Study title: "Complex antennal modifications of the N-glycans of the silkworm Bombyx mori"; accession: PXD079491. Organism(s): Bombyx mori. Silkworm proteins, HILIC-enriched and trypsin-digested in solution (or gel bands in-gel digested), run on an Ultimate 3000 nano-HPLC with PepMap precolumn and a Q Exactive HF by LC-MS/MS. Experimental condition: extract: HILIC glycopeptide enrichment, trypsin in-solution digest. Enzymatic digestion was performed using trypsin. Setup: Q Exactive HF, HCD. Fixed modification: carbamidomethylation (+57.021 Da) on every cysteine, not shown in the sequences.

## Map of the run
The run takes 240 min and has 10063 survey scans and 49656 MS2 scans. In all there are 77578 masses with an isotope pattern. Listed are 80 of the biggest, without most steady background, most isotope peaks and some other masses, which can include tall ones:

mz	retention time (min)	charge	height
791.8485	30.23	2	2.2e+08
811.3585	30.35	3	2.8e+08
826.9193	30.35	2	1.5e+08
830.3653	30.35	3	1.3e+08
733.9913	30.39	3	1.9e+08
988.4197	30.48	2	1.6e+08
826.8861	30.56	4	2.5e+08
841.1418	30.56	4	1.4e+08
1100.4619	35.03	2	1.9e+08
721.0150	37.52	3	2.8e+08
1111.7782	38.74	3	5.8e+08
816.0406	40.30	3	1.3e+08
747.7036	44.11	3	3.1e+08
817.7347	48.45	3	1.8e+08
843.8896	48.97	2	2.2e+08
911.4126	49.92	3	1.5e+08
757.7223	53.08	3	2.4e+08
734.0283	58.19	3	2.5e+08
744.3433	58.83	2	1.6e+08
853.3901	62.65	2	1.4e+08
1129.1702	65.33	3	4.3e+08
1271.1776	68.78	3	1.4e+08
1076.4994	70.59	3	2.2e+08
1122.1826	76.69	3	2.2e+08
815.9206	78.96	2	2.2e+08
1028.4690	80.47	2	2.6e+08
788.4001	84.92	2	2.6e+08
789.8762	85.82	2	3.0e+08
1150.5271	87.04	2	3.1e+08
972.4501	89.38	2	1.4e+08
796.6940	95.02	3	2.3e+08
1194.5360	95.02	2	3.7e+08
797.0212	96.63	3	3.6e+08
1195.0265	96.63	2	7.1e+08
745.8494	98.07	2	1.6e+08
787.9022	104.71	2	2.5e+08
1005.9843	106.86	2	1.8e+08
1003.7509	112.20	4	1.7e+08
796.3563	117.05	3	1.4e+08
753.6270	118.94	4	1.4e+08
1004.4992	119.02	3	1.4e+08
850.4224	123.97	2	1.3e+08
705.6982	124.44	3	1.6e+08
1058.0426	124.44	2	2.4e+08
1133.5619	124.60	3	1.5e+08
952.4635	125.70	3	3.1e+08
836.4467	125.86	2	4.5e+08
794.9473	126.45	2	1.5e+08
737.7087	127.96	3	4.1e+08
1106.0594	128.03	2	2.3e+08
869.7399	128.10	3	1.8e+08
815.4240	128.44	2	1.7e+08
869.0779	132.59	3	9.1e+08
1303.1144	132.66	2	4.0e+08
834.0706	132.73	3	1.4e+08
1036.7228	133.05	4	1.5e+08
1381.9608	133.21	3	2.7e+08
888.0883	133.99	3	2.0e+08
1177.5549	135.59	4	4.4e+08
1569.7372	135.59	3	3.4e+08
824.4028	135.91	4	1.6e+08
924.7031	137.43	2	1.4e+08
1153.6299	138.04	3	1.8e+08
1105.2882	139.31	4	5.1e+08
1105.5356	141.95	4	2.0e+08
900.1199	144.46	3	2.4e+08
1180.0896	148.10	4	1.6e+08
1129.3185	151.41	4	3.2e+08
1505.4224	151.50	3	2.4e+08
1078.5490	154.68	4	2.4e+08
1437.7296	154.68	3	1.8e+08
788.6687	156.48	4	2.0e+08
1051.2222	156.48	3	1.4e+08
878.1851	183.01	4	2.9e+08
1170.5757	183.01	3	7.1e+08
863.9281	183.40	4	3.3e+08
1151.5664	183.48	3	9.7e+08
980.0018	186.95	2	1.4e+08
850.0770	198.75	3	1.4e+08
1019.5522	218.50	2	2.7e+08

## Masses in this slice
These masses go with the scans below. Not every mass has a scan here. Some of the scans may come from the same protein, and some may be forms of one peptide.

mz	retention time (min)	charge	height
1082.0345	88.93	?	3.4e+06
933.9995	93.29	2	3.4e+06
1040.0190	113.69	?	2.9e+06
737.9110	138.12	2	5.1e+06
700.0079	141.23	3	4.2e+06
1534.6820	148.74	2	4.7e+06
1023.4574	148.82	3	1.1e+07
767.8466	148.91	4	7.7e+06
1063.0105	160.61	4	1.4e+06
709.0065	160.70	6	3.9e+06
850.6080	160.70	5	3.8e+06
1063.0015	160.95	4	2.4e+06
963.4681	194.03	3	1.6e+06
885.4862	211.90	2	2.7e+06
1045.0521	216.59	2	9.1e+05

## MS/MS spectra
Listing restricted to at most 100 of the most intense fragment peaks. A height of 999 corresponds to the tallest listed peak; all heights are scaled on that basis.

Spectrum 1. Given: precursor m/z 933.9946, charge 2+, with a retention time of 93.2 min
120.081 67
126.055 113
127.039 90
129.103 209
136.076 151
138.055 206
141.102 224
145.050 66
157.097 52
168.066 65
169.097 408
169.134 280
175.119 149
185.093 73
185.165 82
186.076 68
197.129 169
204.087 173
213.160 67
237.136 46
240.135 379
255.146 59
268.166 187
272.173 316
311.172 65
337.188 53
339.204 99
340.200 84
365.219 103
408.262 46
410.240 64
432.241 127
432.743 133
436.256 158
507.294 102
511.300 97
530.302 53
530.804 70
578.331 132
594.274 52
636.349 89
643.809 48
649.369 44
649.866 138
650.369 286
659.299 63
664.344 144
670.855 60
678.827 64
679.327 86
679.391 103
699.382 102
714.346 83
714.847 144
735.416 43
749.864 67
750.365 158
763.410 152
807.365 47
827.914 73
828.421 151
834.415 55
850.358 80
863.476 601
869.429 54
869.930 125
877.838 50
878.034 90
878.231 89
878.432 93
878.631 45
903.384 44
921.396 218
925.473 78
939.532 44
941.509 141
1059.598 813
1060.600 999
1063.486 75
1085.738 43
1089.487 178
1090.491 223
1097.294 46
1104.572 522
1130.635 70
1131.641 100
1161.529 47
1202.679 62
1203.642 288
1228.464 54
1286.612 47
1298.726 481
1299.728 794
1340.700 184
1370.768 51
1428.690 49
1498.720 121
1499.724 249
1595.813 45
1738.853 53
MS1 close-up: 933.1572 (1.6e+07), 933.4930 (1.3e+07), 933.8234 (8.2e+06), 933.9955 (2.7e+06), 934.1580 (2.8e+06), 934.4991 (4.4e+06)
Candidates:
1. LVEGQHVYLEAQVEPR, probability 0.99
Assignments:
| m/z | ion |
|---|---|
| 175.12 | y1 |
| 272.17 | y2 |
| 699.38 | y6 |
| 828.42 | y7 |
| 941.51 | y8 |
| 1104.57 | y9 |
| 1203.64 | y10 |
| 1340.70 | y11 |
| 670.86 | y11²⁺ |
| 827.91 | y14²⁺ |
| 213.16 | b2 |
| 664.34 | b6 |
| 763.41 | b7 |
| 1595.81 | b14 |
| 255.15 | y2-NH3 |
| 185.17 | a2 |
| 636.35 | a6 |
| 735.42 | a7 |
| 925.47 | parent-NH3²⁺ |
| 136.08 | Y immonium |

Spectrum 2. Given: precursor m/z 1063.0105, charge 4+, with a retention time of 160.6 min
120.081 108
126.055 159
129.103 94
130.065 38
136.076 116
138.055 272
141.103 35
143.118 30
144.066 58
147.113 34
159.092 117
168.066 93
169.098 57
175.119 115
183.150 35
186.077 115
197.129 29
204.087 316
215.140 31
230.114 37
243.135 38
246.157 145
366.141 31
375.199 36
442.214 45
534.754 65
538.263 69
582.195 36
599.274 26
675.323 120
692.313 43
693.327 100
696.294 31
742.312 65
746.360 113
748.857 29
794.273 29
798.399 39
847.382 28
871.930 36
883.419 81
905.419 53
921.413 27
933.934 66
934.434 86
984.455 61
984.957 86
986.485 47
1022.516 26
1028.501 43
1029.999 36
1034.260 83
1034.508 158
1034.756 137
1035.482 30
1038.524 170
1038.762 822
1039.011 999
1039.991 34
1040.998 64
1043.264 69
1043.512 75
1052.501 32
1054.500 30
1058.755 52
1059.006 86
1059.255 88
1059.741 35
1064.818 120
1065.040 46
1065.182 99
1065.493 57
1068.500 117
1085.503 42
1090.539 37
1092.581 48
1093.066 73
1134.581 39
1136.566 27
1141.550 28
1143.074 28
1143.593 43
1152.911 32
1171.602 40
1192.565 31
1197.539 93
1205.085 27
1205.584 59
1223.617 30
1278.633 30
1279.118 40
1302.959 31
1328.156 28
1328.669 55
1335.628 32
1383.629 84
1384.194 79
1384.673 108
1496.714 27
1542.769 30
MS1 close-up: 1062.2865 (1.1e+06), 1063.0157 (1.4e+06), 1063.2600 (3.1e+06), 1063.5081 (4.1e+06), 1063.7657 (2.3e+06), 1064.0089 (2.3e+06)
Candidates:
1. RS[+79.9663]EEPDREFEKPIFTQVLTGPSELWEGQHAHYEAR, probability 0.95
Assignments:
| m/z | ion |
|---|---|
| 175.12 | y1 |
| 246.16 | y2 |
| 375.20 | y3 |
| 538.26 | y4 |
| 675.32 | y5 |
| 746.36 | y6 |
| 883.42 | y7 |
| 442.21 | y7²⁺ |
| 1068.50 | y9 |
| 534.75 | y9²⁺ |
| 1197.54 | y10 |
| 599.27 | y10²⁺ |
| 1383.63 | y11 |
| 692.31 | y11²⁺ |
| 1496.71 | y12 |
| 748.86 | y12²⁺ |
| 905.42 | y15²⁺ |
| 933.93 | y16²⁺ |
| 984.46 | y17²⁺ |
| 1041.00 | y18²⁺ |
| 1090.54 | y19²⁺ |
| 1205.09 | y21²⁺ |
| 582.20 | b4 |
| 794.27 | b6 |
| 742.31 | b11²⁺ |
| 847.38 | b13²⁺ |
| 1035.48 | b16²⁺ |
| 1141.55 | b18²⁺ |
| 696.29 | b6-H3PO4 |
| 693.33 | b11-H3PO4²⁺ |
| 798.40 | b13-H3PO4²⁺ |
| 871.93 | b14-H3PO4²⁺ |
| 986.49 | b16-H3PO4²⁺ |
| 1171.60 | b20-H3PO4²⁺ |
| 1328.16 | b23-H3PO4²⁺ |
| 1058.76 | parent-NH3⁴⁺ |
| 120.08 | F immonium |
| 136.08 | Y immonium |
| 159.09 | W immonium |
| 934.43 | y16²⁺ isotope |
| 984.96 | y17²⁺ isotope |
| 1059.01 | parent-NH3⁴⁺ isotope |
| 1059.26 | parent-NH3⁴⁺ 2nd isotope |
| 1205.58 | y21²⁺ isotope |
| 1328.67 | b23-H3PO4²⁺ isotope |

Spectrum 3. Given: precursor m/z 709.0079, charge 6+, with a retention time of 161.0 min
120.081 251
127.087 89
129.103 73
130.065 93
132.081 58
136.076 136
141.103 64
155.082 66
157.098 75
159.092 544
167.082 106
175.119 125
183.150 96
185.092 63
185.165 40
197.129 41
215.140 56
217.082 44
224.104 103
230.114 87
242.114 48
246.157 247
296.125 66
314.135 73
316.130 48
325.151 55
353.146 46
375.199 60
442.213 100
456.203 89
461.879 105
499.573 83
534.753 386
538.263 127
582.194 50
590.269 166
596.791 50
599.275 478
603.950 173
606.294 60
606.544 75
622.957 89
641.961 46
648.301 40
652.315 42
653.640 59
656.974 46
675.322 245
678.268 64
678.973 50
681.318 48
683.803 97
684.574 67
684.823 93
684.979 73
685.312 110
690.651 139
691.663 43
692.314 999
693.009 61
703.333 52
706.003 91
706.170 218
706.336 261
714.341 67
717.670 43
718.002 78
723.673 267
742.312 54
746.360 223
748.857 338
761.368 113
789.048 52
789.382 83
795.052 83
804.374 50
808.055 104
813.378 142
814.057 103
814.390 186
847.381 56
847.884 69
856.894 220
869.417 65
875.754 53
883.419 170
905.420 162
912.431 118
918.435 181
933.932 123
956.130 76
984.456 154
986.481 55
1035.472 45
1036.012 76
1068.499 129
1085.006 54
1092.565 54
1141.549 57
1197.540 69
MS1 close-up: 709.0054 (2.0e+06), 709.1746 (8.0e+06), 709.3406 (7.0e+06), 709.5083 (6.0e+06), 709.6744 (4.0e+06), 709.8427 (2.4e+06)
The same neutral mass as scan 2, at another charge and at about the same time. The peaks in common include scan 2's y9²⁺, y10, y10²⁺, y11²⁺, y12²⁺, y15²⁺, y16²⁺ and y17²⁺.
Candidates:
1. RS[+79.9663]EEPDREFEKPIFTQVLTGPSELWEGQHAHYEAR, probability 0.90
Assignments:
| m/z | ion |
|---|---|
| 175.12 | y1 |
| 246.16 | y2 |
| 375.20 | y3 |
| 538.26 | y4 |
| 675.32 | y5 |
| 746.36 | y6 |
| 883.42 | y7 |
| 442.21 | y7²⁺ |
| 1068.50 | y9 |
| 534.75 | y9²⁺ |
| 1197.54 | y10 |
| 599.28 | y10²⁺ |
| 692.31 | y11²⁺ |
| 461.88 | y11³⁺ |
| 748.86 | y12²⁺ |
| 499.57 | y12³⁺ |
| 813.38 | y13²⁺ |
| 856.89 | y14²⁺ |
| 905.42 | y15²⁺ |
| 603.95 | y15³⁺ |
| 933.93 | y16²⁺ |
| 622.96 | y16³⁺ |
| 984.46 | y17²⁺ |
| 582.19 | b4 |
| 678.27 | b10²⁺ |
| 742.31 | b11²⁺ |
| 847.38 | b13²⁺ |
| 1035.47 | b16²⁺ |
| 690.65 | b16³⁺ |
| 1085.01 | b17²⁺ |
| 723.67 | b17³⁺ |
| 1141.55 | b18²⁺ |
| 761.37 | b18³⁺ |
| 795.05 | b19³⁺ |
| 814.06 | b20³⁺ |
| 918.44 | b23³⁺ |
| 956.13 | b24³⁺ |
| 590.27 | y10-H2O²⁺ |
| 683.80 | y11-NH3²⁺ |
| 804.37 | y13-H2O²⁺ |
| 847.88 | y14-H2O²⁺ |
| 986.48 | b16-H3PO4²⁺ |
| 1036.01 | b17-H3PO4²⁺ |
| 1092.57 | b18-H3PO4²⁺ |
| 706.00 | parent-H2O⁶⁺ |
| 706.17 | parent-NH3⁶⁺ |
| 127.09 | GP-CO internal |
| 155.08 | GP internal |
| 157.10 | PS-CO internal |
| 167.08 | PS-H2O internal |
| 185.09 | PS internal |
| 197.13 | LT-H2O internal |
| 215.14 | LT internal |
| 217.08 | SE internal |
| 224.10 | GPS-H2O internal |
| 230.11 | TQ internal |
| 242.11 | GPS internal |
| 296.13 | PSE-H2O internal |
| 314.14 | PSE internal |
| 316.13 | WE internal |
| 120.08 | F immonium |
| 136.08 | Y immonium |
| 159.09 | W immonium |
| 706.34 | parent-NH3⁶⁺ isotope |
| 814.39 | b20³⁺ isotope |

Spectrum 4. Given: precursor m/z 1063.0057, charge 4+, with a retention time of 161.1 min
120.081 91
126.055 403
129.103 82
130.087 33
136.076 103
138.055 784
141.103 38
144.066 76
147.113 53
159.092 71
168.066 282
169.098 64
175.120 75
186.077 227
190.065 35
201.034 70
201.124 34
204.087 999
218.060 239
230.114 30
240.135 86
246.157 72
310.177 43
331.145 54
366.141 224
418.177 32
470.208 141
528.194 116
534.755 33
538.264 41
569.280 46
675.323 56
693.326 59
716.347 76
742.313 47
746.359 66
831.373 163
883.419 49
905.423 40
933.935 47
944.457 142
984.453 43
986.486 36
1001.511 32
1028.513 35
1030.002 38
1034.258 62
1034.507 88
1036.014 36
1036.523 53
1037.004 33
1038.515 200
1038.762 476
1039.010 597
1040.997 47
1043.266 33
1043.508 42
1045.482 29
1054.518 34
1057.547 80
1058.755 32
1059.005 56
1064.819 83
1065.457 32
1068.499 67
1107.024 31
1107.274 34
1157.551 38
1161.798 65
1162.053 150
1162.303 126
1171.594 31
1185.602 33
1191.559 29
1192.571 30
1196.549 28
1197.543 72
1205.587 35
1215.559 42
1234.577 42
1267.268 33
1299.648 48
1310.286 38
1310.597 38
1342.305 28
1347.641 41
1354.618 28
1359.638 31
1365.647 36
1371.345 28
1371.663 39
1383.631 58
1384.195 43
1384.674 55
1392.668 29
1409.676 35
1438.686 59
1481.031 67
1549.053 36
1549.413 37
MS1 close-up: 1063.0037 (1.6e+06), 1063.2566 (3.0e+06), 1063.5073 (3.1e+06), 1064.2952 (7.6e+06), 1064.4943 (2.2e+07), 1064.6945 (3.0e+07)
The same neutral mass as scan 3, in a different charge state and at about the same time. Recurring here: that scan's y6, y7, y9, y9²⁺, y10, y15²⁺, y16²⁺ and y17²⁺.
Candidates:
1. RS[+79.9663]EEPDREFEKPIFTQVLTGPSELWEGQHAHYEAR, probability 0.70
Assignments:
| m/z | ion |
|---|---|
| 175.12 | y1 |
| 246.16 | y2 |
| 538.26 | y4 |
| 675.32 | y5 |
| 746.36 | y6 |
| 883.42 | y7 |
| 1068.50 | y9 |
| 534.76 | y9²⁺ |
| 1197.54 | y10 |
| 1383.63 | y11 |
| 905.42 | y15²⁺ |
| 933.94 | y16²⁺ |
| 984.45 | y17²⁺ |
| 1041.00 | y18²⁺ |
| 742.31 | b11²⁺ |
| 693.33 | b11-H3PO4²⁺ |
| 986.49 | b16-H3PO4²⁺ |
| 1036.01 | b17-H3PO4²⁺ |
| 1171.59 | b20-H3PO4²⁺ |
| 1038.52 | parent-H3PO4⁴⁺ |
| 1058.76 | parent-NH3⁴⁺ |
| 120.08 | F immonium |
| 136.08 | Y immonium |
| 159.09 | W immonium |
| 1036.52 | b17-H3PO4²⁺ isotope |
| 1038.76 | parent-H3PO4⁴⁺ isotope |
| 1039.01 | parent-H3PO4⁴⁺ 2nd isotope |
| 1059.01 | parent-NH3⁴⁺ isotope |

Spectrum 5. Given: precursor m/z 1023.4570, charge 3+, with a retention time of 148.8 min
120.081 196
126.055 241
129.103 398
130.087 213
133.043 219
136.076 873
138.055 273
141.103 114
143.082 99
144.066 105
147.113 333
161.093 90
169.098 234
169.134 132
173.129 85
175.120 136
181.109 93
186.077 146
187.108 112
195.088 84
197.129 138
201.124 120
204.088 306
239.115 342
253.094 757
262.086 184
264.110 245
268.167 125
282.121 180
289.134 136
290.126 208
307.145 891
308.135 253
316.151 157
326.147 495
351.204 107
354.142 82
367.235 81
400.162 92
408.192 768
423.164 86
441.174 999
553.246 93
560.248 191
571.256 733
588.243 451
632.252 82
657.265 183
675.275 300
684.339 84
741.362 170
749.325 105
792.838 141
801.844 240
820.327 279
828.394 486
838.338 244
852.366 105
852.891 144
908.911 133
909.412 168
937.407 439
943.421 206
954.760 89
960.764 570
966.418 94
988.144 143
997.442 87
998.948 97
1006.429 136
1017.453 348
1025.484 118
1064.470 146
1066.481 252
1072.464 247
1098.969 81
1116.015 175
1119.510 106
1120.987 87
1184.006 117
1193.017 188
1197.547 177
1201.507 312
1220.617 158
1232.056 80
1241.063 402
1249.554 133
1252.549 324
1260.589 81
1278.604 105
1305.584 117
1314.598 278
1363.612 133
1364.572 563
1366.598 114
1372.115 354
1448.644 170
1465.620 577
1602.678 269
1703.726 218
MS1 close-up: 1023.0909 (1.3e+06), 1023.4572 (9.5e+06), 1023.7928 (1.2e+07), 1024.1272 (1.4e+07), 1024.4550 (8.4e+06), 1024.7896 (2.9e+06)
Candidates:
1. STHDFSYVSLDITHTYEEDSGIYTCK, probability 0.99
Assignments:
| m/z | ion |
|---|---|
| 147.11 | y1 |
| 307.15 | y2 |
| 408.19 | y3 |
| 571.26 | y4 |
| 684.34 | y5 |
| 741.36 | y6 |
| 828.39 | y7 |
| 943.42 | y8 |
| 1072.46 | y9 |
| 1201.51 | y10 |
| 1364.57 | y11 |
| 1465.62 | y12 |
| 1602.68 | y13 |
| 801.84 | y13²⁺ |
| 1703.73 | y14 |
| 852.37 | y14²⁺ |
| 908.91 | y15²⁺ |
| 966.42 | y16²⁺ |
| 1066.48 | y18²⁺ |
| 1116.02 | y19²⁺ |
| 1197.55 | y20²⁺ |
| 1241.06 | y21²⁺ |
| 1314.60 | y22²⁺ |
| 1372.12 | y23²⁺ |
| 960.76 | y24³⁺ |
| 326.15 | b3 |
| 441.17 | b4 |
| 588.24 | b5 |
| 675.28 | b6 |
| 838.34 | b7 |
| 937.41 | b8 |
| 1252.55 | b11 |
| 852.89 | b15²⁺ |
| 998.95 | b17²⁺ |
| 1120.99 | b19²⁺ |
| 1193.02 | b21²⁺ |
| 1249.55 | b22²⁺ |
| 129.10 | y1-H2O |
| 130.09 | y1-NH3 |
| 289.13 | y2-H2O |
| 553.25 | y4-H2O |
| 792.84 | y13-H2O²⁺ |
| 1232.06 | y21-H2O²⁺ |
| 1305.58 | y22-H2O²⁺ |
| 308.14 | b3-H2O |
| 423.16 | b4-H2O |
| 657.27 | b6-H2O |
| 820.33 | b7-H2O |
| 1006.43 | b9-H2O |
| 1119.51 | b10-H2O |
| 1184.01 | b21-H2O²⁺ |
| 161.09 | a2 |
| 560.25 | a5 |
| 909.41 | a8 |
| 1017.45 | parent-H2O³⁺ |
| 169.10 | VS-H2O internal |
| 173.13 | SL-CO internal |
| 187.11 | VS internal |
| 201.12 | SL internal |
| 239.12 | TH internal |
| 253.09 | HD internal |
| 262.09 | TC internal |
| 316.15 | SLD internal |
| 354.14 | THD internal |
| 400.16 | HDF internal |
| 120.08 | F immonium |
| 133.04 | C(cam) immonium |
| 136.08 | Y immonium |

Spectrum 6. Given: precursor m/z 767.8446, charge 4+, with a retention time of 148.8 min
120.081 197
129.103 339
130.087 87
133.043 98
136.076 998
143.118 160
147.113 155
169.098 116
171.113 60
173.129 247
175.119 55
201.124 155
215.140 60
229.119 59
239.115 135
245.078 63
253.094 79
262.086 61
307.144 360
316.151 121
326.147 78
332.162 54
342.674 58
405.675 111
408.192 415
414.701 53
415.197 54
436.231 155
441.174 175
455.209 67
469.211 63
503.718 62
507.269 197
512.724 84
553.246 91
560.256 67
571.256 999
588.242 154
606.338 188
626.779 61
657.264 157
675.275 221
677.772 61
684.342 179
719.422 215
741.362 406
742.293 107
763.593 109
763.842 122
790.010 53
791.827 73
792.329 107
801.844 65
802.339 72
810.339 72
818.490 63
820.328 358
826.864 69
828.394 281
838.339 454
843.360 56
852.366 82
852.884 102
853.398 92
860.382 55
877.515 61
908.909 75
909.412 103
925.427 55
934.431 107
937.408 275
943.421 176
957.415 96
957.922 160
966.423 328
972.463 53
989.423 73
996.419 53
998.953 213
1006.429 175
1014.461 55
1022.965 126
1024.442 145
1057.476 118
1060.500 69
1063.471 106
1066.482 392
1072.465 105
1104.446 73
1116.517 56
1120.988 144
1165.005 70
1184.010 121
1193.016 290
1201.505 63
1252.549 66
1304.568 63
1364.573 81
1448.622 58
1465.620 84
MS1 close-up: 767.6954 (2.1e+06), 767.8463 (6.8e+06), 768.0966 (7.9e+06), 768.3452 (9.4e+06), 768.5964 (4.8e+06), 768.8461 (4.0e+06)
Same neutral mass as scan 5, at another charge and at about the same time. Recurring here: scan 5's y10, y11, y12, y13²⁺, y14²⁺, y15²⁺, y16²⁺ and y18²⁺.
Candidates:
1. STHDFSYVSLDITHTYEEDSGIYTCK, probability 0.99
Assignments:
| m/z | ion |
|---|---|
| 147.11 | y1 |
| 307.14 | y2 |
| 408.19 | y3 |
| 571.26 | y4 |
| 684.34 | y5 |
| 342.67 | y5²⁺ |
| 741.36 | y6 |
| 828.39 | y7 |
| 414.70 | y7²⁺ |
| 943.42 | y8 |
| 1072.47 | y9 |
| 1201.51 | y10 |
| 1364.57 | y11 |
| 1465.62 | y12 |
| 801.84 | y13²⁺ |
| 852.37 | y14²⁺ |
| 908.91 | y15²⁺ |
| 966.42 | y16²⁺ |
| 1022.97 | y17²⁺ |
| 1066.48 | y18²⁺ |
| 326.15 | b3 |
| 441.17 | b4 |
| 588.24 | b5 |
| 675.28 | b6 |
| 838.34 | b7 |
| 937.41 | b8 |
| 469.21 | b8²⁺ |
| 1024.44 | b9 |
| 512.72 | b9²⁺ |
| 1252.55 | b11 |
| 626.78 | b11²⁺ |
| 934.43 | b16²⁺ |
| 998.95 | b17²⁺ |
| 1063.47 | b18²⁺ |
| 1120.99 | b19²⁺ |
| 1193.02 | b21²⁺ |
| 129.10 | y1-H2O |
| 130.09 | y1-NH3 |
| 553.25 | y4-H2O |
| 843.36 | y14-H2O²⁺ |
| 957.42 | y16-H2O²⁺ |
| 1014.46 | y17-NH3²⁺ |
| 1057.48 | y18-H2O²⁺ |
| 657.26 | b6-H2O |
| 820.33 | b7-H2O |
| 1006.43 | b9-H2O |
| 503.72 | b9-H2O²⁺ |
| 560.26 | b10-H2O²⁺ |
| 925.43 | b16-H2O²⁺ |
| 1184.01 | b21-H2O²⁺ |
| 810.34 | a7 |
| 909.41 | a8 |
| 763.59 | parent-NH3⁴⁺ |
| 143.12 | GI-CO internal |
| 171.11 | GI internal |
| 173.13 | SL-CO internal |
| 201.12 | SL internal |
| 215.14 | IT internal |
| 229.12 | LD internal |
| 239.12 | TH internal |
| 245.08 | ED internal |
| 253.09 | HD internal |
| 262.09 | TC internal |
| 316.15 | SLD internal |
| 120.08 | F immonium |
| 133.04 | C(cam) immonium |
| 136.08 | Y immonium |
| 763.84 | parent-NH3⁴⁺ isotope |
| 802.34 | y13²⁺ isotope |
| 957.92 | y16-H2O²⁺ isotope |

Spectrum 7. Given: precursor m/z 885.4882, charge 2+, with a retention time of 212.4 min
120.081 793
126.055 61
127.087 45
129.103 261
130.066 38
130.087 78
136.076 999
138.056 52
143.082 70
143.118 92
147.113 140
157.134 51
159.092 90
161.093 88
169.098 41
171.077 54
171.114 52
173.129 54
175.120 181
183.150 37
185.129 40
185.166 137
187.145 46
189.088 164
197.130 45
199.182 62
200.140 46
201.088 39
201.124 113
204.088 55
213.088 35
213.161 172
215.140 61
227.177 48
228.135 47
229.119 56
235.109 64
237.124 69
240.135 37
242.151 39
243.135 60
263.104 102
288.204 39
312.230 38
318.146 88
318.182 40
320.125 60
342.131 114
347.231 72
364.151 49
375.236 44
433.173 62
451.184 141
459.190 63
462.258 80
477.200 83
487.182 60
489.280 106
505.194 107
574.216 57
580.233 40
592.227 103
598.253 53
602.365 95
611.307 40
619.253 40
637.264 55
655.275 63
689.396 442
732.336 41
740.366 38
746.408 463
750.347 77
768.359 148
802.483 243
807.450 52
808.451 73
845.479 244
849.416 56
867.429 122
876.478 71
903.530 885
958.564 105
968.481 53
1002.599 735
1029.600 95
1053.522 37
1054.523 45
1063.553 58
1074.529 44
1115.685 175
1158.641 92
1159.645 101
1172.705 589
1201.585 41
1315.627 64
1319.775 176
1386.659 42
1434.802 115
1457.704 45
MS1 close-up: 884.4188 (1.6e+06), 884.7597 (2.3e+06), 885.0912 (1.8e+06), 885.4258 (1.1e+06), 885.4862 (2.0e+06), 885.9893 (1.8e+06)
Candidates:
1. STFDFGLVTLSINSLR, probability 0.99
Assignments:
| m/z | ion |
|---|---|
| 175.12 | y1 |
| 288.20 | y2 |
| 375.24 | y3 |
| 489.28 | y4 |
| 602.37 | y5 |
| 689.40 | y6 |
| 802.48 | y7 |
| 903.53 | y8 |
| 1002.60 | y9 |
| 1115.69 | y10 |
| 1172.71 | y11 |
| 1319.78 | y12 |
| 1434.80 | y13 |
| 189.09 | b2 |
| 451.18 | b4 |
| 598.25 | b5 |
| 655.28 | b6 |
| 768.36 | b7 |
| 867.43 | b8 |
| 968.48 | b9 |
| 171.08 | b2-H2O |
| 318.15 | b3-H2O |
| 433.17 | b4-H2O |
| 637.26 | b6-H2O |
| 750.35 | b7-H2O |
| 849.42 | b8-H2O |
| 1063.55 | b10-H2O |
| 161.09 | a2 |
| 740.37 | a7 |
| 876.48 | parent-H2O²⁺ |
| 143.12 | GL-CO internal |
| 171.11 | GL internal |
| 173.13 | VT-CO internal |
| 185.17 | LV-CO internal |
| 187.15 | TL-CO internal |
| 197.13 | TL-H2O internal |
| 200.14 | IN-CO internal |
| 201.12 | VT internal |
| 213.16 | LV internal |
| 215.14 | TL internal |
| 228.14 | IN internal |
| 235.11 | FD-CO internal |
| 263.10 | FD internal |
| 318.18 | FGL internal |
| 320.13 | DFG internal |
| 364.15 | TFD internal |
| 120.08 | F immonium |

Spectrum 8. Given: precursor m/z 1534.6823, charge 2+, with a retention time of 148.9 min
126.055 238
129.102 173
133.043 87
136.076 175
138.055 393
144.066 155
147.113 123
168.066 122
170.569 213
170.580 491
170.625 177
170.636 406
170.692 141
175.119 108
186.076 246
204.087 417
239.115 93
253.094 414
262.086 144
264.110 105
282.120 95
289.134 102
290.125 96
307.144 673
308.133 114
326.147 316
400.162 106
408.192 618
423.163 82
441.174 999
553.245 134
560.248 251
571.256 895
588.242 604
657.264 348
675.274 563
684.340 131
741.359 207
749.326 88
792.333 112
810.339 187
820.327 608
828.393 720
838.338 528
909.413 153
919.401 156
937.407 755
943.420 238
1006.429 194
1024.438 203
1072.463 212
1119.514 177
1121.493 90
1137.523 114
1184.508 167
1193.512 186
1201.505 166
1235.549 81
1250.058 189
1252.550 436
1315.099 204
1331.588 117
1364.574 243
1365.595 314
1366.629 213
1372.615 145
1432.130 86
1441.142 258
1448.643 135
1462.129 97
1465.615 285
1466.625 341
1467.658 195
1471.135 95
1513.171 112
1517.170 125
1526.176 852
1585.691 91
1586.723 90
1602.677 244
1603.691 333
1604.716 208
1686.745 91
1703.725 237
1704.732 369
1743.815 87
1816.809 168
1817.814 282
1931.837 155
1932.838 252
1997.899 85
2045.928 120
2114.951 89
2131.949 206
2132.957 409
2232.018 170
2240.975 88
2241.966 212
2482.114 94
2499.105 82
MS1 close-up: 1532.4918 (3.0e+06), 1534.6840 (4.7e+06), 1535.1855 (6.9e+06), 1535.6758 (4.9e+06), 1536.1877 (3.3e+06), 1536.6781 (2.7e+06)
Same neutral mass as scan 6, in a different charge state and at about the same time. Shared peaks include that scan's y5, y6, y7, y8, y9, y10, y11 and y12.
Candidates:
1. STHDFSYVSLDITHTYEEDSGIYTCK, probability 0.99
Assignments:
| m/z | ion |
|---|---|
| 147.11 | y1 |
| 307.14 | y2 |
| 408.19 | y3 |
| 571.26 | y4 |
| 684.34 | y5 |
| 741.36 | y6 |
| 828.39 | y7 |
| 943.42 | y8 |
| 1072.46 | y9 |
| 1201.51 | y10 |
| 1364.57 | y11 |
| 1465.62 | y12 |
| 1602.68 | y13 |
| 1703.73 | y14 |
| 1816.81 | y15 |
| 1931.84 | y16 |
| 2131.95 | y18 |
| 326.15 | b3 |
| 441.17 | b4 |
| 588.24 | b5 |
| 675.27 | b6 |
| 838.34 | b7 |
| 937.41 | b8 |
| 1024.44 | b9 |
| 1137.52 | b10 |
| 1252.55 | b11 |
| 2240.98 | b19 |
| 129.10 | y1-H2O |
| 289.13 | y2-H2O |
| 553.25 | y4-H2O |
| 1432.13 | y24-NH3²⁺ |
| 308.13 | b3-H2O |
| 423.16 | b4-H2O |
| 657.26 | b6-H2O |
| 820.33 | b7-H2O |
| 919.40 | b8-H2O |
| 1006.43 | b9-H2O |
| 1119.51 | b10-H2O |
| 1372.62 | b24-H2O²⁺ |
| 560.25 | a5 |
| 810.34 | a7 |
| 909.41 | a8 |
| 1526.18 | parent-NH3²⁺ |
| 239.12 | TH internal |
| 253.09 | HD internal |
| 262.09 | TC internal |
| 400.16 | HDF internal |
| 133.04 | C(cam) immonium |
| 136.08 | Y immonium |
| 1466.63 | y12 isotope |
| 1603.69 | y13 isotope |
| 1704.73 | y14 isotope |
| 1817.81 | y15 isotope |
| 1932.84 | y16 isotope |
| 2132.96 | y18 isotope |
| 2241.97 | b19 isotope |

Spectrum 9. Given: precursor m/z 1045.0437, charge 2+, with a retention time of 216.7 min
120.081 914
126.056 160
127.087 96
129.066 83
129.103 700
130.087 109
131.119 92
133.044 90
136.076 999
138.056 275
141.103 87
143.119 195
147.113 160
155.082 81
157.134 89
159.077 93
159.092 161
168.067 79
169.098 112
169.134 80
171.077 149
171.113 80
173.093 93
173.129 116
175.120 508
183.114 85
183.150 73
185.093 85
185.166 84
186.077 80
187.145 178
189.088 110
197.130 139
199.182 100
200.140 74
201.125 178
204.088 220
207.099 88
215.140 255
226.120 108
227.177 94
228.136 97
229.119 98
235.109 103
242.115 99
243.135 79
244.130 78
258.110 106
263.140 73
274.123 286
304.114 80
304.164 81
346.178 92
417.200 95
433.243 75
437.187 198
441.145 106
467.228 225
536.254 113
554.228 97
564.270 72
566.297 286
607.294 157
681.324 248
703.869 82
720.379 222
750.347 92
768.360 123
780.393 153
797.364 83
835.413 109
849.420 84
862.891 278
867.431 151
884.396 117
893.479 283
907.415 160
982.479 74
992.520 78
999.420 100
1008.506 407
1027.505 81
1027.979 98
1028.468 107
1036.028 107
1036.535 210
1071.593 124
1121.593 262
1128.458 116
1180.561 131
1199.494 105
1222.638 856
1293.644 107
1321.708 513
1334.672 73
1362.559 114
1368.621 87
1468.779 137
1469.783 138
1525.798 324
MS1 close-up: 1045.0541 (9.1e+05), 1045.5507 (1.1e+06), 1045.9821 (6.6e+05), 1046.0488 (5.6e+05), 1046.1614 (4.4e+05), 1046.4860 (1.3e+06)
Candidates:
1. LTSDFGFVTLDLVDVYER, probability 0.99
Assignments:
| m/z | ion |
|---|---|
| 175.12 | y1 |
| 304.16 | y2 |
| 467.23 | y3 |
| 566.30 | y4 |
| 681.32 | y5 |
| 780.39 | y6 |
| 893.48 | y7 |
| 1008.51 | y8 |
| 1121.59 | y9 |
| 1222.64 | y10 |
| 1321.71 | y11 |
| 1468.78 | y12 |
| 1525.80 | y13 |
| 215.14 | b2 |
| 417.20 | b4 |
| 564.27 | b5 |
| 768.36 | b7 |
| 867.43 | b8 |
| 197.13 | b2-H2O |
| 750.35 | b7-H2O |
| 849.42 | b8-H2O |
| 187.15 | a2 |
| 1036.03 | parent-H2O²⁺ |
| 171.08 | TS-H2O internal |
| 173.13 | VT-CO internal |
| 183.11 | VT-H2O internal |
| 189.09 | TS internal |
| 201.13 | VT internal |
| 229.12 | LD internal |
| 263.14 | VY internal |
| 304.11 | TSD internal |
| 120.08 | F immonium |
| 136.08 | Y immonium |
| 1036.54 | parent-H2O²⁺ isotope |
| 1469.78 | y12 isotope |

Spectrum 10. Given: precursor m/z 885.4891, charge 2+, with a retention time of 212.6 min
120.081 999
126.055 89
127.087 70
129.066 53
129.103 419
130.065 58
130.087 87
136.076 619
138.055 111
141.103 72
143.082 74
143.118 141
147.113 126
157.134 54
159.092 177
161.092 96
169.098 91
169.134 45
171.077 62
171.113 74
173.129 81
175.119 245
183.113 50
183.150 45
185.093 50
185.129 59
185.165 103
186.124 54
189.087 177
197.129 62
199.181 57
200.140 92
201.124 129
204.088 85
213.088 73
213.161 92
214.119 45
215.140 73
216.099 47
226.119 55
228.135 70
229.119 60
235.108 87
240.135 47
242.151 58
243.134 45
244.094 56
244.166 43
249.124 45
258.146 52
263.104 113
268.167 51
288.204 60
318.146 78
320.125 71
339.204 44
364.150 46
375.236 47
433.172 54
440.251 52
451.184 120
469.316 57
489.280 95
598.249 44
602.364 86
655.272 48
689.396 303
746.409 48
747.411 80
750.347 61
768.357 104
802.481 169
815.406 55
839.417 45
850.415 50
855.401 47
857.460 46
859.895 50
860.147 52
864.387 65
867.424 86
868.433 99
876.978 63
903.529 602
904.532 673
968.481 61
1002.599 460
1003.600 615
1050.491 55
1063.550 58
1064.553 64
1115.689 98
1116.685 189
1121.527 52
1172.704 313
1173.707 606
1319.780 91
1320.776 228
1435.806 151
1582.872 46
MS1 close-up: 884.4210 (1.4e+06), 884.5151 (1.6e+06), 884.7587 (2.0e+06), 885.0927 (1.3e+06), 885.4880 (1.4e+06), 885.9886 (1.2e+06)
Same precursor as scan 7 and at about the same time. The peaks in common include scan 7's y5, y6, y7, y8, y9, y10, y11 and y12.
Candidates:
1. STFDFGLVTLSINSLR, probability 0.99
Assignments:
| m/z | ion |
|---|---|
| 175.12 | y1 |
| 288.20 | y2 |
| 375.24 | y3 |
| 489.28 | y4 |
| 602.36 | y5 |
| 689.40 | y6 |
| 802.48 | y7 |
| 903.53 | y8 |
| 1002.60 | y9 |
| 1115.69 | y10 |
| 1172.70 | y11 |
| 1319.78 | y12 |
| 189.09 | b2 |
| 451.18 | b4 |
| 598.25 | b5 |
| 655.27 | b6 |
| 768.36 | b7 |
| 867.42 | b8 |
| 968.48 | b9 |
| 171.08 | b2-H2O |
| 318.15 | b3-H2O |
| 433.17 | b4-H2O |
| 750.35 | b7-H2O |
| 1063.55 | b10-H2O |
| 161.09 | a2 |
| 320.13 | DFG internal |
| 364.15 | TFD internal |
| 120.08 | F immonium |
| 904.53 | y8 isotope |
| 1064.55 | b10-H2O isotope |

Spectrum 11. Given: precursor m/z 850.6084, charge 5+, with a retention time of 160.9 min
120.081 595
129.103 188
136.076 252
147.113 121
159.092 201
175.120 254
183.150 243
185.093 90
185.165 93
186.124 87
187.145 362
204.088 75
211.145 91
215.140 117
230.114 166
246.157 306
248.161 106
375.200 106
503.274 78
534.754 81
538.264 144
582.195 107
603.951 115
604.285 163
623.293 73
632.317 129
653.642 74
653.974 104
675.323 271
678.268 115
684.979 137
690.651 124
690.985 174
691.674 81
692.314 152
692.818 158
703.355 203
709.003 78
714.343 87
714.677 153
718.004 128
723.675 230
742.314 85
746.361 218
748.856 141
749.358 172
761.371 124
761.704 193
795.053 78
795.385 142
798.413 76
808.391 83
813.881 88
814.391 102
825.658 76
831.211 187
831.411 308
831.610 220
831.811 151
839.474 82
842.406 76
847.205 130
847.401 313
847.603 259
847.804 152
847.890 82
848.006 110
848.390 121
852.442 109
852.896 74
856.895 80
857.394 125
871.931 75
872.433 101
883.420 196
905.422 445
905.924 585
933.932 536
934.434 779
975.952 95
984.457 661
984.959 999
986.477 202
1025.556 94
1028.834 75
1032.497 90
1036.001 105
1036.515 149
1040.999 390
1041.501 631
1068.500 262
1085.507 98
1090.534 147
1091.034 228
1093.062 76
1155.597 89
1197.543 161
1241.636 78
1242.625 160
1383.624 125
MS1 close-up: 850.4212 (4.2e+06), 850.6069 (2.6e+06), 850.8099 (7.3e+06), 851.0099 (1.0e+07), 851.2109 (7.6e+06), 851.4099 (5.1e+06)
Same neutral mass as scan 3, in a different charge state and at about the same time. The peaks in common include scan 3's y10, y11²⁺, y12²⁺, y14²⁺, y15²⁺, y15³⁺, y16²⁺ and y17²⁺.
Candidates:
1. RS[+79.9663]EEPDREFEKPIFTQVLTGPSELWEGQHAHYEAR, probability 0.90
Assignments:
| m/z | ion |
|---|---|
| 175.12 | y1 |
| 246.16 | y2 |
| 375.20 | y3 |
| 538.26 | y4 |
| 675.32 | y5 |
| 746.36 | y6 |
| 883.42 | y7 |
| 1068.50 | y9 |
| 534.75 | y9²⁺ |
| 1197.54 | y10 |
| 1383.62 | y11 |
| 692.31 | y11²⁺ |
| 748.86 | y12²⁺ |
| 856.90 | y14²⁺ |
| 905.42 | y15²⁺ |
| 603.95 | y15³⁺ |
| 933.93 | y16²⁺ |
| 984.46 | y17²⁺ |
| 1041.00 | y18²⁺ |
| 1090.53 | y19²⁺ |
| 582.20 | b4 |
| 678.27 | b10²⁺ |
| 742.31 | b11²⁺ |
| 690.65 | b16³⁺ |
| 723.68 | b17³⁺ |
| 761.37 | b18³⁺ |
| 795.05 | b19³⁺ |
| 847.89 | y14-H2O²⁺ |
| 848.39 | y14-NH3²⁺ |
| 975.95 | y17-NH3²⁺ |
| 871.93 | b14-H3PO4²⁺ |
| 986.48 | b16-H3PO4²⁺ |
| 847.21 | parent-NH3⁵⁺ |
| 183.15 | PI-CO internal |
| 185.09 | PS internal |
| 187.15 | LT-CO internal |
| 211.15 | PI internal |
| 215.14 | LT internal |
| 230.11 | TQ internal |
| 120.08 | F immonium |
| 136.08 | Y immonium |
| 159.09 | W immonium |
| 604.29 | y15³⁺ isotope |
| 690.99 | b16³⁺ isotope |
| 692.82 | y11²⁺ isotope |
| 749.36 | y12²⁺ isotope |
| 761.70 | b18³⁺ isotope |
| 795.39 | b19³⁺ isotope |
| 847.40 | parent-NH3⁵⁺ isotope |
| 847.60 | parent-NH3⁵⁺ 2nd isotope |
| 847.80 | parent-NH3⁵⁺ 3rd isotope |
| 857.39 | y14²⁺ isotope |
| 872.43 | b14-H3PO4²⁺ isotope |
| 905.92 | y15²⁺ isotope |
| 934.43 | y16²⁺ isotope |
| 984.96 | y17²⁺ isotope |
| 1041.50 | y18²⁺ isotope |
| 1091.03 | y19²⁺ isotope |

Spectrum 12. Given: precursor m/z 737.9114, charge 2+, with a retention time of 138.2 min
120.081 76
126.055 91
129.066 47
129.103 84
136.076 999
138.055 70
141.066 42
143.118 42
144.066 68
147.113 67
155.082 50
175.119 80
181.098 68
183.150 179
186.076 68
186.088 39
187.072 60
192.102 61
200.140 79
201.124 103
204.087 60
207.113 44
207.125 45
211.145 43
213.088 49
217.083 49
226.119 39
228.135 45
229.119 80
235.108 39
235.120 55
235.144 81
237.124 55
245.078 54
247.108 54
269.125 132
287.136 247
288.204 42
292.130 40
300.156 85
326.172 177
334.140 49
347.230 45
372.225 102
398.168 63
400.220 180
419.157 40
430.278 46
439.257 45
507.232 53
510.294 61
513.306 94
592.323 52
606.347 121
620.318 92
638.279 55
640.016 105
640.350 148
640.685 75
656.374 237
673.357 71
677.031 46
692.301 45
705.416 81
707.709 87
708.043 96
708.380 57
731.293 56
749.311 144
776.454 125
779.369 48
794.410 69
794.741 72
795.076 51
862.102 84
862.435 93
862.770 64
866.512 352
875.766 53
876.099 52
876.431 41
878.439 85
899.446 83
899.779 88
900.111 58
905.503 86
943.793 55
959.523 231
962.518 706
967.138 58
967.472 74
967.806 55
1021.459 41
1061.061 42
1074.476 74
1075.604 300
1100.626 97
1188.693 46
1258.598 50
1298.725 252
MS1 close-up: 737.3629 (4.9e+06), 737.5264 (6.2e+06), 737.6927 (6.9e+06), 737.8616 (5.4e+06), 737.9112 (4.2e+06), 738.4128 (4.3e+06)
Candidates:
1. ATNLLGEAVSTASIK, probability 0.99
Assignments:
| m/z | ion |
|---|---|
| 147.11 | y1 |
| 347.23 | y3 |
| 606.35 | y6 |
| 705.42 | y7 |
| 776.45 | y8 |
| 905.50 | y9 |
| 962.52 | y10 |
| 1075.60 | y11 |
| 1188.69 | y12 |
| 287.14 | b3 |
| 400.22 | b4 |
| 513.31 | b5 |
| 129.10 | y1-H2O |
| 155.08 | b2-H2O |
| 269.13 | b3-H2O |
| 372.23 | a4 |
| 300.16 | LGE internal |

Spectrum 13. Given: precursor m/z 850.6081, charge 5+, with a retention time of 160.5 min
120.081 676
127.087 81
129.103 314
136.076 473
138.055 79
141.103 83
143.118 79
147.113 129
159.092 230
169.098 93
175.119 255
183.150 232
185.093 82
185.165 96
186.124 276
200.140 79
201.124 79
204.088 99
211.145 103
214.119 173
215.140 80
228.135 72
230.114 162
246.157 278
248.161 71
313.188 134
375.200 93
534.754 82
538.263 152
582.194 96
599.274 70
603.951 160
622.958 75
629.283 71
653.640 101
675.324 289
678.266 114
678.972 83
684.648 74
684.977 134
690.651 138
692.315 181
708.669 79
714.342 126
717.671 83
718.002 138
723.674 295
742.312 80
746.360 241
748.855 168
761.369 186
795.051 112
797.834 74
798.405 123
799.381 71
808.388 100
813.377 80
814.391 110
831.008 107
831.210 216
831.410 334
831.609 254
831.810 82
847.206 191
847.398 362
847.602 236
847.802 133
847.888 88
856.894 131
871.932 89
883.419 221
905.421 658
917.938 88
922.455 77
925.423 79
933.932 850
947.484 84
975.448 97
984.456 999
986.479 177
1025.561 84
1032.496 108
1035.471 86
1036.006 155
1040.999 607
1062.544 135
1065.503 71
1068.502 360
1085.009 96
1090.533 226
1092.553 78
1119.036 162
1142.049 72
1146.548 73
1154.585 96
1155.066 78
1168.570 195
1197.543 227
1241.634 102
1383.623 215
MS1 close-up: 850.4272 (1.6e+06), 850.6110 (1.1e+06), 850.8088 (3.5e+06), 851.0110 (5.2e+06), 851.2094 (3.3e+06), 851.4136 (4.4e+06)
Same neutral mass as scan 3, at another charge. The peaks in common include scan 3's y12²⁺, y13²⁺, y14²⁺, y15²⁺, y15³⁺, y16²⁺, y16³⁺ and y17²⁺.
Candidates:
1. RS[+79.9663]EEPDREFEKPIFTQVLTGPSELWEGQHAHYEAR, probability 0.95
Assignments:
| m/z | ion |
|---|---|
| 175.12 | y1 |
| 246.16 | y2 |
| 375.20 | y3 |
| 538.26 | y4 |
| 675.32 | y5 |
| 746.36 | y6 |
| 883.42 | y7 |
| 1068.50 | y9 |
| 534.75 | y9²⁺ |
| 1197.54 | y10 |
| 599.27 | y10²⁺ |
| 1383.62 | y11 |
| 692.32 | y11²⁺ |
| 748.86 | y12²⁺ |
| 813.38 | y13²⁺ |
| 856.89 | y14²⁺ |
| 905.42 | y15²⁺ |
| 603.95 | y15³⁺ |
| 933.93 | y16²⁺ |
| 622.96 | y16³⁺ |
| 984.46 | y17²⁺ |
| 1041.00 | y18²⁺ |
| 1090.53 | y19²⁺ |
| 582.19 | b4 |
| 678.27 | b10²⁺ |
| 742.31 | b11²⁺ |
| 1035.47 | b16²⁺ |
| 690.65 | b16³⁺ |
| 1085.01 | b17²⁺ |
| 723.67 | b17³⁺ |
| 761.37 | b18³⁺ |
| 795.05 | b19³⁺ |
| 847.89 | y14-H2O²⁺ |
| 925.42 | y16-NH3²⁺ |
| 975.45 | y17-H2O²⁺ |
| 629.28 | b10-H3PO4²⁺ |
| 871.93 | b14-H3PO4²⁺ |
| 922.46 | b15-H3PO4²⁺ |
| 986.48 | b16-H3PO4²⁺ |
| 1092.55 | b18-H3PO4²⁺ |
| 831.01 | parent-H3PO4⁵⁺ |
| 847.21 | parent-NH3⁵⁺ |
| 183.15 | PI-CO internal |
| 185.09 | PS internal |
| 200.14 | QV-CO internal |
| 211.15 | PI internal |
| 215.14 | LT internal |
| 228.14 | QV internal |
| 230.11 | TQ internal |
| 120.08 | F immonium |
| 136.08 | Y immonium |
| 159.09 | W immonium |
| 831.21 | parent-H3PO4⁵⁺ isotope |
| 831.41 | parent-H3PO4⁵⁺ 2nd isotope |
| 831.61 | parent-H3PO4⁵⁺ 3rd isotope |

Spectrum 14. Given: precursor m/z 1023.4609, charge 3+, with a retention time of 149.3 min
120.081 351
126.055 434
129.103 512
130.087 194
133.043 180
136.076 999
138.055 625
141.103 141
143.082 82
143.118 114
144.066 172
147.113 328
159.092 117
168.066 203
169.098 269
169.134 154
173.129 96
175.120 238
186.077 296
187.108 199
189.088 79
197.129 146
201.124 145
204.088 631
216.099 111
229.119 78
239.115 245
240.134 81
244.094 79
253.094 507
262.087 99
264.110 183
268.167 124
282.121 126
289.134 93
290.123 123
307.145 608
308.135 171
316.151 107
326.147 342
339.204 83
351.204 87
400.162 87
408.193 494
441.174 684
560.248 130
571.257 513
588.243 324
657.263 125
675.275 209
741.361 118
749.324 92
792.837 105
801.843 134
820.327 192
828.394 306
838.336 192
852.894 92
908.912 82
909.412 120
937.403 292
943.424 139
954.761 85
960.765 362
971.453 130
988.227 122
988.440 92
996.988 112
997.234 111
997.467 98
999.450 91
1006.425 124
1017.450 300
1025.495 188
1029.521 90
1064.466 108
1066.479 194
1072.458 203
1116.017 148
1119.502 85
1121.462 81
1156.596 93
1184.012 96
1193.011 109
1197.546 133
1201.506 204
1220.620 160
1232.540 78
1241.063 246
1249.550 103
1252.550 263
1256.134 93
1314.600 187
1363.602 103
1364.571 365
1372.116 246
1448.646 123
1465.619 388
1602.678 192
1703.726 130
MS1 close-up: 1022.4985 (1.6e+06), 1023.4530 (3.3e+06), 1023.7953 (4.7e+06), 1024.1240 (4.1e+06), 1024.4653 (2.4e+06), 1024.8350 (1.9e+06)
Same neutral mass as scan 8, in a different charge state and at about the same time. The peaks in common include that scan's y7, y8, y9, y10, y11, y12, y13 and y14.
Candidates:
1. STHDFSYVSLDITHTYEEDSGIYTCK, probability 0.99
Assignments:
| m/z | ion |
|---|---|
| 147.11 | y1 |
| 307.15 | y2 |
| 408.19 | y3 |
| 571.26 | y4 |
| 741.36 | y6 |
| 828.39 | y7 |
| 943.42 | y8 |
| 1072.46 | y9 |
| 1201.51 | y10 |
| 1364.57 | y11 |
| 1465.62 | y12 |
| 1602.68 | y13 |
| 801.84 | y13²⁺ |
| 1703.73 | y14 |
| 908.91 | y15²⁺ |
| 1066.48 | y18²⁺ |
| 1116.02 | y19²⁺ |
| 1197.55 | y20²⁺ |
| 1241.06 | y21²⁺ |
| 1314.60 | y22²⁺ |
| 1372.12 | y23²⁺ |
| 960.77 | y24³⁺ |
| 189.09 | b2 |
| 326.15 | b3 |
| 441.17 | b4 |
| 588.24 | b5 |
| 675.28 | b6 |
| 838.34 | b7 |
| 937.40 | b8 |
| 1252.55 | b11 |
| 852.89 | b15²⁺ |
| 1193.01 | b21²⁺ |
| 1249.55 | b22²⁺ |
| 129.10 | y1-H2O |
| 130.09 | y1-NH3 |
| 289.13 | y2-H2O |
| 792.84 | y13-H2O²⁺ |
| 1232.54 | y21-NH3²⁺ |
| 1363.60 | y23-NH3²⁺ |
| 308.14 | b3-H2O |
| 657.26 | b6-H2O |
| 820.33 | b7-H2O |
| 1006.43 | b9-H2O |
| 1184.01 | b21-H2O²⁺ |
| 560.25 | a5 |
| 909.41 | a8 |
| 1017.45 | parent-H2O³⁺ |
| 169.10 | VS-H2O internal |
| 173.13 | SL-CO internal |
| 187.11 | VS internal |
| 201.12 | SL internal |
| 229.12 | LD internal |
| 239.12 | TH internal |
| 253.09 | HD internal |
| 262.09 | TC internal |
| 316.15 | SLD internal |
| 400.16 | HDF internal |
| 120.08 | F immonium |
| 133.04 | C(cam) immonium |
| 136.08 | Y immonium |

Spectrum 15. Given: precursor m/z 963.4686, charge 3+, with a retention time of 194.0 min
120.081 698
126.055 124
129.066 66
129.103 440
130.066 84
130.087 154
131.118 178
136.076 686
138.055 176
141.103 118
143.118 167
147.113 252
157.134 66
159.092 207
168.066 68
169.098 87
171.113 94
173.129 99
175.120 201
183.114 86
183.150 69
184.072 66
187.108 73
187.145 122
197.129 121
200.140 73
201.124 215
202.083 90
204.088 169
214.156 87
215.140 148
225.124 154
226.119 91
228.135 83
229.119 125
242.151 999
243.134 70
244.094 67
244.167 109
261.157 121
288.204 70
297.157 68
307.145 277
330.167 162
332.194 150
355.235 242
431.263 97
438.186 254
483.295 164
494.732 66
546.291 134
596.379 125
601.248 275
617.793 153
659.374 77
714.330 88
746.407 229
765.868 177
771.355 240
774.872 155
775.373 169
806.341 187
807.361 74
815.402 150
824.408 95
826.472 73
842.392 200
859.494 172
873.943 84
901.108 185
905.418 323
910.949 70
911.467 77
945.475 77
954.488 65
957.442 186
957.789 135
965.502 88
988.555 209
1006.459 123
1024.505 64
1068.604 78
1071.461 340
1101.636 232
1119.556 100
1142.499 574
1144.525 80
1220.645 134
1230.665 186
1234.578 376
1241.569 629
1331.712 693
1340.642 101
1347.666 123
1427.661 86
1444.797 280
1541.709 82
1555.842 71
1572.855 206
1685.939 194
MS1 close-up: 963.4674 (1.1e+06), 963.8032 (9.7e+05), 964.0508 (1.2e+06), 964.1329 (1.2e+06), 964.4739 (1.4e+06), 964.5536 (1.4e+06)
Candidates:
1. TTHDFGFVTLDINSVVANDAGLYMCK, probability 0.99
Assignments:
| m/z | ion |
|---|---|
| 147.11 | y1 |
| 307.15 | y2 |
| 438.19 | y3 |
| 601.25 | y4 |
| 714.33 | y5 |
| 771.36 | y6 |
| 842.39 | y7 |
| 1071.46 | y9 |
| 1142.50 | y10 |
| 1241.57 | y11 |
| 1340.64 | y12 |
| 1427.66 | y13 |
| 1541.71 | y14 |
| 806.34 | b7 |
| 905.42 | b8 |
| 1006.46 | b9 |
| 1119.56 | b10 |
| 1234.58 | b11 |
| 617.79 | b11²⁺ |
| 1347.67 | b12 |
| 774.87 | b14²⁺ |
| 824.41 | b15²⁺ |
| 873.94 | b16²⁺ |
| 129.10 | y1-H2O |
| 130.09 | y1-NH3 |
| 494.73 | b9-H2O²⁺ |
| 765.87 | b14-H2O²⁺ |
| 815.40 | b15-H2O²⁺ |
| 957.79 | parent-NH3³⁺ |
| 129.07 | AG internal |
| 143.12 | VA-CO internal |
| 169.10 | SV-H2O internal |
| 171.11 | VA internal |
| 173.13 | VT-CO internal |
| 183.11 | VT-H2O internal |
| 184.07 | NS-H2O internal |
| 187.11 | SV internal |
| 187.15 | TL-CO internal |
| 197.13 | TL-H2O internal |
| 200.14 | IN-CO internal |
| 201.12 | VT internal |
| 202.08 | NS internal |
| 215.14 | TL internal |
| 228.14 | IN internal |
| 229.12 | LD internal |
| 244.09 | DAG internal |
| 330.17 | TLD internal |
| 120.08 | F immonium |
| 136.08 | Y immonium |
| 775.37 | b14²⁺ isotope |
Further peaks fit a co-eluting peptide: LQIQITELELSLDVANK, 2+, precursor 964.05. Ions: b2 242.15, y2 261.16, y3 332.19, b3 355.24, y4 431.26, b4 483.30, y5 546.29, b5 596.38, y6 659.37, y7 746.41, b7 826.47, y8 859.49, b9 1068.60, y11 1230.67, y12 1331.71, y13 1444.80, y14 1572.86, y15 1685.94

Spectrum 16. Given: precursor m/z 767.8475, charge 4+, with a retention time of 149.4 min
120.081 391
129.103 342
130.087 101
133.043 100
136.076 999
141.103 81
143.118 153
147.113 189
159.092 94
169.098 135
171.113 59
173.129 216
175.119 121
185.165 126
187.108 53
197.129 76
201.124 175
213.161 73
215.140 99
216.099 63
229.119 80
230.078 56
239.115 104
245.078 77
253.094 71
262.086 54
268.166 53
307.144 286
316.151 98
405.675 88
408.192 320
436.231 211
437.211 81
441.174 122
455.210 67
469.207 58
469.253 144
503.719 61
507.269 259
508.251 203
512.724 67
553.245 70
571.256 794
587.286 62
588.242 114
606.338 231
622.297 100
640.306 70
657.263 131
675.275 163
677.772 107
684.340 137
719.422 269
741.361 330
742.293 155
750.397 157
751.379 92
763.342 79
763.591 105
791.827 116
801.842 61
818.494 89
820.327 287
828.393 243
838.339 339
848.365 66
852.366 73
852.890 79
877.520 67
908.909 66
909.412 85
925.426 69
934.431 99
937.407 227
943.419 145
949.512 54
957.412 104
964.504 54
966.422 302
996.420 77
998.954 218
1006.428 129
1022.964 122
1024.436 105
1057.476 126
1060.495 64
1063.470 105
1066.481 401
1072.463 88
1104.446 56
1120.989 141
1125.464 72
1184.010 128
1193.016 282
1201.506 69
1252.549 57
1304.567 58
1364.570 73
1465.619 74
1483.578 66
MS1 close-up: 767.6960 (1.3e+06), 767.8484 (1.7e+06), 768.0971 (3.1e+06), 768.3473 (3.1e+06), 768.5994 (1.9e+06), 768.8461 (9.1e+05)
The same neutral mass as scan 14, in a different charge state and at about the same time. Recurring here: scan 14's y8, y9, y10, y11, y12, y13²⁺, y15²⁺ and y18²⁺.
Candidates:
1. STHDFSYVSLDITHTYEEDSGIYTCK, probability 0.99
Assignments:
| m/z | ion |
|---|---|
| 147.11 | y1 |
| 307.14 | y2 |
| 408.19 | y3 |
| 571.26 | y4 |
| 684.34 | y5 |
| 741.36 | y6 |
| 828.39 | y7 |
| 943.42 | y8 |
| 1072.46 | y9 |
| 1201.51 | y10 |
| 1364.57 | y11 |
| 1465.62 | y12 |
| 801.84 | y13²⁺ |
| 852.37 | y14²⁺ |
| 908.91 | y15²⁺ |
| 966.42 | y16²⁺ |
| 1022.96 | y17²⁺ |
| 1066.48 | y18²⁺ |
| 441.17 | b4 |
| 588.24 | b5 |
| 675.28 | b6 |
| 838.34 | b7 |
| 937.41 | b8 |
| 469.21 | b8²⁺ |
| 1024.44 | b9 |
| 512.72 | b9²⁺ |
| 1252.55 | b11 |
| 934.43 | b16²⁺ |
| 998.95 | b17²⁺ |
| 1063.47 | b18²⁺ |
| 1120.99 | b19²⁺ |
| 1193.02 | b21²⁺ |
| 129.10 | y1-H2O |
| 130.09 | y1-NH3 |
| 553.25 | y4-H2O |
| 957.41 | y16-H2O²⁺ |
| 1057.48 | y18-H2O²⁺ |
| 657.26 | b6-H2O |
| 820.33 | b7-H2O |
| 1006.43 | b9-H2O |
| 503.72 | b9-H2O²⁺ |
| 1184.01 | b21-H2O²⁺ |
| 909.41 | a8 |
| 763.34 | parent-H2O⁴⁺ |
| 763.59 | parent-NH3⁴⁺ |
| 143.12 | GI-CO internal |
| 169.10 | VS-H2O internal |
| 171.11 | GI internal |
| 173.13 | SL-CO internal |
| 187.11 | VS internal |
| 197.13 | IT-H2O internal |
| 201.12 | SL internal |
| 215.14 | IT internal |
| 229.12 | LD internal |
| 239.12 | TH internal |
| 245.08 | ED internal |
| 253.09 | HD internal |
| 262.09 | TC internal |
| 316.15 | SLD internal |
| 120.08 | F immonium |
| 133.04 | C(cam) immonium |
| 136.08 | Y immonium |

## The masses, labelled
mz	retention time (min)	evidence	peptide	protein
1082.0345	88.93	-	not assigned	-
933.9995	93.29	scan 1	LVEGQHVYLEAQVEPR	Bmkettin
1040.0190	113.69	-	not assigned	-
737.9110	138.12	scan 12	ATNLLGEAVSTASIK	Bmkettin
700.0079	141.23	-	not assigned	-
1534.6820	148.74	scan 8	STHDFSYVSLDITHTYEEDSGIYTCK	Bmkettin
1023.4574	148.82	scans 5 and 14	STHDFSYVSLDITHTYEEDSGIYTCK	Bmkettin
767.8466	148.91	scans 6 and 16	STHDFSYVSLDITHTYEEDSGIYTCK	Bmkettin
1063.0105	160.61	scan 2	RS[+79.9663]EEPDREFEKPIFTQVLTGPSELWEGQHAHYEAR	Bmkettin
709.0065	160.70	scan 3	RS[+79.9663]EEPDREFEKPIFTQVLTGPSELWEGQHAHYEAR	Bmkettin
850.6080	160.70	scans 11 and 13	RS[+79.9663]EEPDREFEKPIFTQVLTGPSELWEGQHAHYEAR	Bmkettin
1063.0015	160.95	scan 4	RS[+79.9663]EEPDREFEKPIFTQVLTGPSELWEGQHAHYEAR (uncertain)	Bmkettin, if the peptide is right
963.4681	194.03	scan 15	TTHDFGFVTLDINSVVANDAGLYMCK	Bmkettin
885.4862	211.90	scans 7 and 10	STFDFGLVTLSINSLR	Bmkettin
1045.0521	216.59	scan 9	LTSDFGFVTLDLVDVYER	Bmkettin

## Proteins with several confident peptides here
- Scans 1, 2, 3, 5, 6, 7, 8, 9, 10, 11, 12, 13, 14, 15 and 16: 7 peptides of KETTIN (Bmkettin, Q8T103). These scans cover residues 2498-2532, 2560-2585, 2655-2670, 2694-2709, 2720-2734, 2825-2850 and 2963-2980 of its 4816 residues. Scan 4 may belong here too.